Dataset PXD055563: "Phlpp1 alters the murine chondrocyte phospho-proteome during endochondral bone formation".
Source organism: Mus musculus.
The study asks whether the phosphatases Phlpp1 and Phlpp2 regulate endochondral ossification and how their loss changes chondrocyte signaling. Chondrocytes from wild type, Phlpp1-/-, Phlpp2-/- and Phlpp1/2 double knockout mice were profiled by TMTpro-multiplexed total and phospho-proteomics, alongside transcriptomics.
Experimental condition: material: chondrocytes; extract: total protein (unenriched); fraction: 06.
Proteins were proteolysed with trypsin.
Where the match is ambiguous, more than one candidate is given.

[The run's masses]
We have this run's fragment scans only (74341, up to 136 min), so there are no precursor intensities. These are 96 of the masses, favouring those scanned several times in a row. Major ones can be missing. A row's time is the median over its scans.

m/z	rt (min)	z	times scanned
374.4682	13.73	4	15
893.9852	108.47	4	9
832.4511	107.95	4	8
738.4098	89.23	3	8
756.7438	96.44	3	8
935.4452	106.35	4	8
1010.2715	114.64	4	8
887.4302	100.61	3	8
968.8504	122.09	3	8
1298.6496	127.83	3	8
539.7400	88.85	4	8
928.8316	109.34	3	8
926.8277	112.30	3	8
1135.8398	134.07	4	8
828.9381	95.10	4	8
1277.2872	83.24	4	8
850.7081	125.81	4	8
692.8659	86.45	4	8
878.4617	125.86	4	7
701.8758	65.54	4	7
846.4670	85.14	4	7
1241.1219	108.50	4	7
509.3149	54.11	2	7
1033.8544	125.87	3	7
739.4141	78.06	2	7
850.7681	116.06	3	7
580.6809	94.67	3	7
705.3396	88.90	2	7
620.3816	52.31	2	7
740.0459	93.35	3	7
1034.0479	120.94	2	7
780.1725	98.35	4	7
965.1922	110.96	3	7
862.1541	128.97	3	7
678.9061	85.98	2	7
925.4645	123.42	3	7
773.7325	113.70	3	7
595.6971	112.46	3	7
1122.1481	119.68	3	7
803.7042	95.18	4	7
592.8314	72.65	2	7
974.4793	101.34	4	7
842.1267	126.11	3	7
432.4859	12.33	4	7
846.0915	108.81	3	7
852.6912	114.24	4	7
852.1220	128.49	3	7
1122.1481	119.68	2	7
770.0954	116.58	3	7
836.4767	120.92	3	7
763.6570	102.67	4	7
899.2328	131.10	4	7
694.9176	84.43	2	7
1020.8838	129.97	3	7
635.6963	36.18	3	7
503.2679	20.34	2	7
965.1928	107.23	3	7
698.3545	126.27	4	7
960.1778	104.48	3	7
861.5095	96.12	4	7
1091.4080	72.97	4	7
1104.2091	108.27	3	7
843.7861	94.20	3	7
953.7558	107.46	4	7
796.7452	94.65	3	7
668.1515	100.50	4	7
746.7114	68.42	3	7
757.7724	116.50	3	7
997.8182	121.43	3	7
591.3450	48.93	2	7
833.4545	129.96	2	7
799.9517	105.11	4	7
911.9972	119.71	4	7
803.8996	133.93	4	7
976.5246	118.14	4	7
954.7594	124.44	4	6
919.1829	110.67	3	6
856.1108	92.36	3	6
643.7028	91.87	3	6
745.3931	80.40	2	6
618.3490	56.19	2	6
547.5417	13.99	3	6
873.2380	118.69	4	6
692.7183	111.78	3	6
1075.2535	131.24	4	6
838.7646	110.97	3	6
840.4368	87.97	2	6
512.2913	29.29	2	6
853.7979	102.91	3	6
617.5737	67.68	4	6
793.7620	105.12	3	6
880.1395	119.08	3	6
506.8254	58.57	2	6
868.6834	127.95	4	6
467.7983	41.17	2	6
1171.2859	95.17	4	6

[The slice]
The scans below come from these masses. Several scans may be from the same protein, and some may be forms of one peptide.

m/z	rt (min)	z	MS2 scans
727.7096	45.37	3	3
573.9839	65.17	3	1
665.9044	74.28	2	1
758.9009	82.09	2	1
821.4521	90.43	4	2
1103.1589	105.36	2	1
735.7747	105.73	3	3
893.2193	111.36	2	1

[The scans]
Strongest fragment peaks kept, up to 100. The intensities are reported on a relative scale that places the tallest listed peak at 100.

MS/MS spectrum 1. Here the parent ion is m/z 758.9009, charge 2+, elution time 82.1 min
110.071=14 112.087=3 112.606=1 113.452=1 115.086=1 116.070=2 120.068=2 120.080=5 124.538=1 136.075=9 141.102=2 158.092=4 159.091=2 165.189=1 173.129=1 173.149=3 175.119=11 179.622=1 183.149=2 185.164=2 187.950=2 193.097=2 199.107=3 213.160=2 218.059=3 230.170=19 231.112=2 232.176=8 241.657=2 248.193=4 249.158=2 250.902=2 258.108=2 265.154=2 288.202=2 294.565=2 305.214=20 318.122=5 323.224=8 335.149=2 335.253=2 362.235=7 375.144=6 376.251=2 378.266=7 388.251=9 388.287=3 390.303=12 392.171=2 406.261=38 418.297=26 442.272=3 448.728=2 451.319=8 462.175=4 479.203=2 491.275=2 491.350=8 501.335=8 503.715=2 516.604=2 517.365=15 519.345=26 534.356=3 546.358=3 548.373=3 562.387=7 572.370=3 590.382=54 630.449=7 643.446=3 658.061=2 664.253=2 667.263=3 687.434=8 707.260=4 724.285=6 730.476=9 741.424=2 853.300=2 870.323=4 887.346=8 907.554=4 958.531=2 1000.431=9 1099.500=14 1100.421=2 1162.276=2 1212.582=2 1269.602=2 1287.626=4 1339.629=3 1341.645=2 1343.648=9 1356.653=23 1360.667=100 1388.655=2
Labelled peaks:
y1	175.119
y2	335.149
y3	392.171
y4	479.203
y6	667.263
y7	724.285
y8	887.346
y9	1000.431
y10	1099.500
b1	418.297
b2	517.365
b3	630.449
b6	907.554
y1-NH3	158.092
y2-NH3	318.122
y3-NH3	375.144
y4-NH3	462.175
y7-NH3	707.260
y8-NH3	870.323
a1	390.303
imm. R-NH3	112.087
imm. Y	136.075
intact tag	305.214
First choice: [+304.2071]-LVIYGGMSGC[+57.0215]R
Conf.: confident
Protein: Host cell factor 1 (Hcfc1, Q61191)

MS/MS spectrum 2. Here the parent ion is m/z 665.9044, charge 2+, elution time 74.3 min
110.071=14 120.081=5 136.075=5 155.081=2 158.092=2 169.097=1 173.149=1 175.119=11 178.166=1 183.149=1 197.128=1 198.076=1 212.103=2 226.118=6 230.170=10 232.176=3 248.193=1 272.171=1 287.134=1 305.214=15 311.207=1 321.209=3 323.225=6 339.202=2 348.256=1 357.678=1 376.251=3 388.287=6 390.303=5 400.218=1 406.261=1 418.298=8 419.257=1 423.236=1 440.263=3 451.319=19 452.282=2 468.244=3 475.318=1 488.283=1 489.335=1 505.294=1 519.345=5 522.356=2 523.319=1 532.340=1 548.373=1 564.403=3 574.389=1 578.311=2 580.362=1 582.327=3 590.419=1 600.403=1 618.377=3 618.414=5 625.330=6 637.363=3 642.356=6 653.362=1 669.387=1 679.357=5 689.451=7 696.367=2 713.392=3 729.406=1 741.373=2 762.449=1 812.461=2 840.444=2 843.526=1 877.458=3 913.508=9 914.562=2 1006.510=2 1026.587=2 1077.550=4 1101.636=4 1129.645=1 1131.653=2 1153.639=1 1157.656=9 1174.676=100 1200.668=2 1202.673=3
Labelled peaks:
y1	175.119
y4	488.283
y6	642.356
y7	713.392
y8	812.461
y9	913.508
b1	418.298
b2	519.345
b3	618.414
b4	689.451
b6	843.526
b7	914.562
y1-NH3	158.092
y2-NH3	287.134
y3-NH3	400.218
y6-NH3	625.330
y7-NH3	696.367
b3-H2O	600.403
a1	390.303
a3	590.419
internal APG	226.118
internal PGAL	339.202
internal PGALE	468.244
intact tag	305.214
First choice: [+304.2071]-ITVAPGALER
Conf.: confident
Protein: Host cell factor 1 (Hcfc1, Q61191)

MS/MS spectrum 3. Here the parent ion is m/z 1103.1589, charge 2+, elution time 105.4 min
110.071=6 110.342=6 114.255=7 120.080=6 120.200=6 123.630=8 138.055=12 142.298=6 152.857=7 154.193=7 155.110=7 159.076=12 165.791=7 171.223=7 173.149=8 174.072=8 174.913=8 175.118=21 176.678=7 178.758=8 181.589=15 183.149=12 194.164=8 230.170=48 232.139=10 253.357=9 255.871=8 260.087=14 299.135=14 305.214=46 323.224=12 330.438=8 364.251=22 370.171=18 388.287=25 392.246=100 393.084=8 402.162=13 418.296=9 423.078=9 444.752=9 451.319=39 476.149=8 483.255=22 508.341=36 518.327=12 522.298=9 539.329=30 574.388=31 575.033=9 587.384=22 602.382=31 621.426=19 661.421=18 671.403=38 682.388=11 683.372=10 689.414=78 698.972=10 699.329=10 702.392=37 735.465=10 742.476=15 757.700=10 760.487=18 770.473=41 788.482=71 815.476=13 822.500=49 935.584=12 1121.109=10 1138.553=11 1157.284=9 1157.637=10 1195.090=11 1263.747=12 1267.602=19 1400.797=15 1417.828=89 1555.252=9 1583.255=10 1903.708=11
Labelled peaks:
y1	451.319
y2	508.341
y3	621.426
y4	735.465
y5	822.500
y6	935.584
y10	1263.747
y12	1417.828
b1	392.246
b3	602.382
b4	689.414
b5	788.482
b10	1157.637
y12-NH3	1400.797
b4-H2O	671.403
b5-H2O	770.473
a1	364.251
a3	574.388
a4	661.421
a5	760.487
internal SA	159.076
internal PGGS	299.135
internal PGGSA	370.171
internal PGGSAL	483.255
intact tag	305.214
First choice: [+304.2071]-SPISVPGGSALISNLGK[+304.2071]
Conf.: confident
Protein: Host cell factor 1 (Hcfc1, Q61191)

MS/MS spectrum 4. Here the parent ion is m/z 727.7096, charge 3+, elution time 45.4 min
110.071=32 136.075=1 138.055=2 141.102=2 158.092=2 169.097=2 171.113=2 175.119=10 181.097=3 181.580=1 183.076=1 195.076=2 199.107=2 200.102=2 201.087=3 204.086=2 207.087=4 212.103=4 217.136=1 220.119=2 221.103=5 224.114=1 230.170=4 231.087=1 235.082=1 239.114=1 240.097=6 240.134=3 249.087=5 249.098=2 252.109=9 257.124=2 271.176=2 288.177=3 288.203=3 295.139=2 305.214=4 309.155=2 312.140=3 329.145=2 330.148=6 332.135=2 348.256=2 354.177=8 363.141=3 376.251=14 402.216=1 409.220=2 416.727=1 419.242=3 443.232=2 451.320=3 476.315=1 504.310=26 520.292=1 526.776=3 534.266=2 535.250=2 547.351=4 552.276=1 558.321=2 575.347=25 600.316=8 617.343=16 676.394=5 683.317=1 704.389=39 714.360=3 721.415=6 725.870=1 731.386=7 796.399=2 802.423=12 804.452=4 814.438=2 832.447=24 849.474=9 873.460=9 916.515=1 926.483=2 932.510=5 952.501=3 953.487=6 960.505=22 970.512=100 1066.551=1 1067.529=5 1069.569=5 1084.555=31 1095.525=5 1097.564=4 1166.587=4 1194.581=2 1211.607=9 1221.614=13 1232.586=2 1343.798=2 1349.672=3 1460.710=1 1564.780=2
Labelled peaks:
y1	175.119
y2	288.203
y3	419.242
y4	520.292
y5	617.343
y6	731.386
y7	802.423
y8	873.460
y9	970.512
y10	1084.555
y11	1221.614
y12	1349.672
b1	376.251
b2	504.310
b3	575.347
b4	704.389
b5	832.447
b6	960.505
b7	1097.564
b8	1211.607
b11(2+)	725.870
b12	1564.780
y1-NH3	158.092
y2-NH3	271.176
y3-NH3	402.216
y5-NH3	600.316
y6-NH3	714.360
y9-H2O	952.501
y9-NH3	953.487
y10-H2O	1066.551
y10-NH3	1067.529
y10-NH3(2+)	534.266
y13-NH3	1460.710
b3-NH3	558.321
b5-H2O	814.438
b8-NH3	1194.581
a1	348.256
a2	476.315
a3	547.351
a4	676.394
a5	804.452
a6	932.510
a7	1069.569
internal PA-CO	141.102
internal PA	169.097
internal PT-CO	171.113
internal PT-H2O	181.097
internal AE-H2O	183.076
internal PT	199.107
internal QA	200.102
internal AE	201.087
internal NP	212.103
internal HN-CO	224.114
internal PAA	240.134
internal HN	252.109
internal QQ	257.124
internal QAE	329.145
internal PTM	330.148
internal NPAA	354.177
internal PTMI	443.232
internal PAANPT	552.276
imm. H	110.071
intact tag	305.214
First choice: [+304.2071]-AQAEQQHNPAANPTMIR
Conf.: confident
Protein: CCR4-NOT transcription complex subunit 1 (Cnot1, Q6ZQ08)

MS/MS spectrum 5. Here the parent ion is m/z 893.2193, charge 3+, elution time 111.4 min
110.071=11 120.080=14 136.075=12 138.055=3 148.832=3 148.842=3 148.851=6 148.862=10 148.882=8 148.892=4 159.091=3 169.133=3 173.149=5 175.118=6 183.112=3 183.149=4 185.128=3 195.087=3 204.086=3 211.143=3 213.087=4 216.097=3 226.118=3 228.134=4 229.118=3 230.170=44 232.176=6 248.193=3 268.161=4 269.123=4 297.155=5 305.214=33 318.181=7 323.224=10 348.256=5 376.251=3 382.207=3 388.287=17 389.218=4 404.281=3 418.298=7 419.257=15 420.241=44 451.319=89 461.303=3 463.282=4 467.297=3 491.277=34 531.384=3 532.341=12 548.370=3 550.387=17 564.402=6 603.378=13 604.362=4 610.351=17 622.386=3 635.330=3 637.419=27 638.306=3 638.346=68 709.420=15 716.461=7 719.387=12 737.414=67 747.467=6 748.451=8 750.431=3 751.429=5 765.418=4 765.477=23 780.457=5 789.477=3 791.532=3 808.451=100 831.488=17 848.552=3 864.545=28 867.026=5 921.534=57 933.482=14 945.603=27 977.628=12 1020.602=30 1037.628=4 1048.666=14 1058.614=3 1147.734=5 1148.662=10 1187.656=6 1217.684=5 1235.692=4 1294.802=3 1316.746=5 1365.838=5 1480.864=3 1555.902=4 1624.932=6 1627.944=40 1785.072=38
Labelled peaks:
y1	451.319
y2	564.402
y4	791.532
y5	848.552
y6	945.603
b1	419.257
b2	532.341
b3	603.378
b4	716.461
b5	831.488
b7	1058.614
b8	1187.656
b10(2+)	867.026
intact tag	305.214
First choice: [+304.2071]-NLALDINELK[+304.2071]PGNLLK[+304.2071]
Conf.: confident
Protein: CCR4-NOT transcription complex subunit 1 (Cnot1, Q6ZQ08)
Likely interfering peptide: [+304.2071]-DAFVAIVQSVK[+304.2071], 2+, precursor 893.04. Ions: b2 491.277, y2 550.387, y3 637.419, b3 638.346, b4 737.414, y4 765.477, b5 808.451, y5 864.545, b6 921.534, y6 977.628, b7 1020.602, y7 1048.666, y8 1147.734, b8 1148.662, b9 1235.692, y9 1294.802, y10 1365.838

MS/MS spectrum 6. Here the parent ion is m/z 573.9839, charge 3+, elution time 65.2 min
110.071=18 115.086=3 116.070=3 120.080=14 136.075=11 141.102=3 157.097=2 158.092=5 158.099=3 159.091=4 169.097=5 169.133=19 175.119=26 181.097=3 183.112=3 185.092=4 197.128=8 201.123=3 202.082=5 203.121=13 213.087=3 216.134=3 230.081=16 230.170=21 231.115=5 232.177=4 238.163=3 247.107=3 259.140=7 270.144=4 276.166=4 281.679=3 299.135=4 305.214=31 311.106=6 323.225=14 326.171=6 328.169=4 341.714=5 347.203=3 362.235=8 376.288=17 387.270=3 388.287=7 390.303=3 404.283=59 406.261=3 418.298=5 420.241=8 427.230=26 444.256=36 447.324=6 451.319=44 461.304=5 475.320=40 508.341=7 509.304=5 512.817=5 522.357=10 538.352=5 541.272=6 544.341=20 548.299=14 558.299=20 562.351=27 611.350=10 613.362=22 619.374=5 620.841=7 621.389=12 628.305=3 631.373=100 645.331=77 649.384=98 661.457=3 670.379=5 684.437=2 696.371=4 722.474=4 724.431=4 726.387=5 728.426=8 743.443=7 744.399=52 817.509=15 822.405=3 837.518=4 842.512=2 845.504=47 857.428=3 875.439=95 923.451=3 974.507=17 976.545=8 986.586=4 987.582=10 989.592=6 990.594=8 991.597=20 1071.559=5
Labelled peaks:
y1	175.119
y2	276.166
y3	347.203
y4	444.256
y5	558.299
y6	645.331
y7	744.399
y8	875.439
y9	974.507
y10	1071.559
b1	404.283
b2	475.320
b3	562.351
b4	649.384
b6	845.504
b7	976.545
y1-NH3	158.092
y2-NH3	259.140
y4-NH3	427.230
y5-NH3	541.272
y6-NH3	628.305
y7-H2O	726.387
y8-H2O	857.428
b3-H2O	544.341
b4-H2O	631.373
b5-H2O	728.426
a1	376.288
a2	447.324
a4	621.389
a6	817.509
internal PA-CO	141.102
internal SP-CO	157.097
internal PA	169.097
internal PV-CO	169.133
internal SP	185.092
internal PV	197.128
internal SN	202.082
internal VM-CO	203.121
internal VM	231.115
internal PAT	270.144
internal SNP	299.135
internal PVM	328.169
intact tag	305.214
First choice: [+304.2071]-VASSPVMVSNPATR
Conf.: confident
Protein: Host cell factor 1 (Hcfc1, Q61191)

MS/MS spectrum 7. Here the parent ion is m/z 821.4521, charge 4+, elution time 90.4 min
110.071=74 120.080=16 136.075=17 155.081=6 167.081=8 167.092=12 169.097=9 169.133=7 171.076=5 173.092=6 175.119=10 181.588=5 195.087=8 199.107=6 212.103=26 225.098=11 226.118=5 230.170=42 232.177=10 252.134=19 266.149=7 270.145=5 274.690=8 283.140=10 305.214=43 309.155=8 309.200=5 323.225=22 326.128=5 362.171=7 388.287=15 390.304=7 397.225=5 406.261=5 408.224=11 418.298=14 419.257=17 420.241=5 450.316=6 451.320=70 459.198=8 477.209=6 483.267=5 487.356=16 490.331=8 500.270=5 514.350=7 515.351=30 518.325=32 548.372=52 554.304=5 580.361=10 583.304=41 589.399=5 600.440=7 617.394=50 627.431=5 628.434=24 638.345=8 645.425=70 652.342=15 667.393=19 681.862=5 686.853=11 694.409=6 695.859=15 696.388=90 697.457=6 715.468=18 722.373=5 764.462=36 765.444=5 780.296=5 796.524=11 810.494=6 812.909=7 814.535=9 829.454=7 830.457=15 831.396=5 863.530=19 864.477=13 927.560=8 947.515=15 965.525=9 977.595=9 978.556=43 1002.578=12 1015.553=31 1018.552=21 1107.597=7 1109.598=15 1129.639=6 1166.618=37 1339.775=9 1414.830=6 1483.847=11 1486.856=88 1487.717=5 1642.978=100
Labelled peaks:
y1	451.320
y2	548.372
y2(2+)	274.690
y3	645.425
y6	927.560
b2	583.304
b3	696.388
b5	864.477
b6	965.525
b8	1107.597
b6-H2O	947.515
b7-H2O	1018.552
internal PAT-H2O	252.134
internal PAT	270.145
internal PAN	283.140
internal PNP	309.155
internal PNPV	408.224
imm. Y	136.075
intact tag	305.214
First choice: [+304.2071]-YDIPATAATATSPTPNPVPSVPANPPK[+304.2071]
Conf.: fairly confident
Protein: Host cell factor 1 (Hcfc1, Q61191)

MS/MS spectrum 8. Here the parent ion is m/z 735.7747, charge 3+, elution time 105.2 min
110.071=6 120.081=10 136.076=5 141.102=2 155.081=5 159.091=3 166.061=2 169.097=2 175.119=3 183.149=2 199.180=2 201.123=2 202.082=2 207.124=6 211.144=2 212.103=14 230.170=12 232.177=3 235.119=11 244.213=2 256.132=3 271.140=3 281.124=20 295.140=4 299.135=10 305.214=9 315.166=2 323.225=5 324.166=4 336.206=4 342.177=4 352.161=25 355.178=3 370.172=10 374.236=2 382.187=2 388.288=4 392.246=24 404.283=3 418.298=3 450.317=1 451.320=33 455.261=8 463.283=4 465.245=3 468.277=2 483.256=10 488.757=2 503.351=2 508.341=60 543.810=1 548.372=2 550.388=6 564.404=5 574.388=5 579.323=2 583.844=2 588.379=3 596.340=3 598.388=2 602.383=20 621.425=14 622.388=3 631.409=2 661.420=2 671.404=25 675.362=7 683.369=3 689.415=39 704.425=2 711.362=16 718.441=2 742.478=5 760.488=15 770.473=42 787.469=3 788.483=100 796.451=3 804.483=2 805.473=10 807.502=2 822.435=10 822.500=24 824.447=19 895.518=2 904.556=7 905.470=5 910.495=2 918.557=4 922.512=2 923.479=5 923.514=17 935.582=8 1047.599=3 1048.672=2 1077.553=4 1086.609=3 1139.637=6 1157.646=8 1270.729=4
The same neutral mass as scan 3, in a different charge state and at about the same time. Recurring here: that scan's b4, b5, b10, y1, y2, y3, y5 and y6.
Labelled peaks:
y1	451.320
y2	508.341
y3	621.425
y5	822.500
y6	935.582
y7	1048.672
b1	392.246
b3	602.383
b4	689.415
b5	788.483
b9	1086.609
b10	1157.646
b11	1270.729
y4-NH3	718.441
y5-H2O	804.483
y5-NH3	805.473
y6-NH3	918.557
b4-H2O	671.404
b5-H2O	770.473
b10-H2O	1139.637
a3	574.388
a4	661.420
a5	760.488
internal PG	155.081
internal PI-CO	183.149
internal IS	201.123
internal SN	202.082
internal PI	211.144
internal PGG	212.103
internal PGGS	299.135
internal ISN	315.166
internal PGGSA	370.172
internal PGGSAL	483.256
intact tag	305.214
First choice: [+304.2071]-SPISVPGGSALISNLGK[+304.2071]
Conf.: confident
Protein: Host cell factor 1 (Hcfc1, Q61191)
Likely interfering peptide: [+304.2071]-YGGELVPHFPAWVK[+304.2071], 3+, precursor 736.75. Ions: y2 550.388, b4 711.362, y4 807.502, b5 824.447, y5 904.556, b6 923.514

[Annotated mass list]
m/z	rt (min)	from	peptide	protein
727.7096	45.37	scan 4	[+304.2071]-AQAEQQHNPAANPTMIR	Cnot1
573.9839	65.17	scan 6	[+304.2071]-VASSPVMVSNPATR	Hcfc1
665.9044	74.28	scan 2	[+304.2071]-ITVAPGALER	Hcfc1
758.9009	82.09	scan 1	[+304.2071]-LVIYGGMSGC[+57.0215]R	Hcfc1
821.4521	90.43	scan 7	[+304.2071]-YDIPATAATATSPTPNPVPSVPANPPK[+304.2071]	Hcfc1
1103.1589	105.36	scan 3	[+304.2071]-SPISVPGGSALISNLGK[+304.2071]	Hcfc1
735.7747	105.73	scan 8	[+304.2071]-SPISVPGGSALISNLGK[+304.2071]	Hcfc1
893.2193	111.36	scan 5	[+304.2071]-NLALDINELK[+304.2071]PGNLLK[+304.2071]	Cnot1

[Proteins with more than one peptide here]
- Scans 1, 2, 3, 6, 7 and 8: 5 peptides of Host cell factor 1 (Hcfc1, Q61191). These scans cover residues 218-228, 400-426, 595-608, 666-682 and 1147-1156 of its 2045 residues.
- Scans 4 and 5: 2 peptides of CCR4-NOT transcription complex subunit 1 (Cnot1, Q6ZQ08). These scans cover residues 1288-1303 and 1912-1928 of its 2375 residues.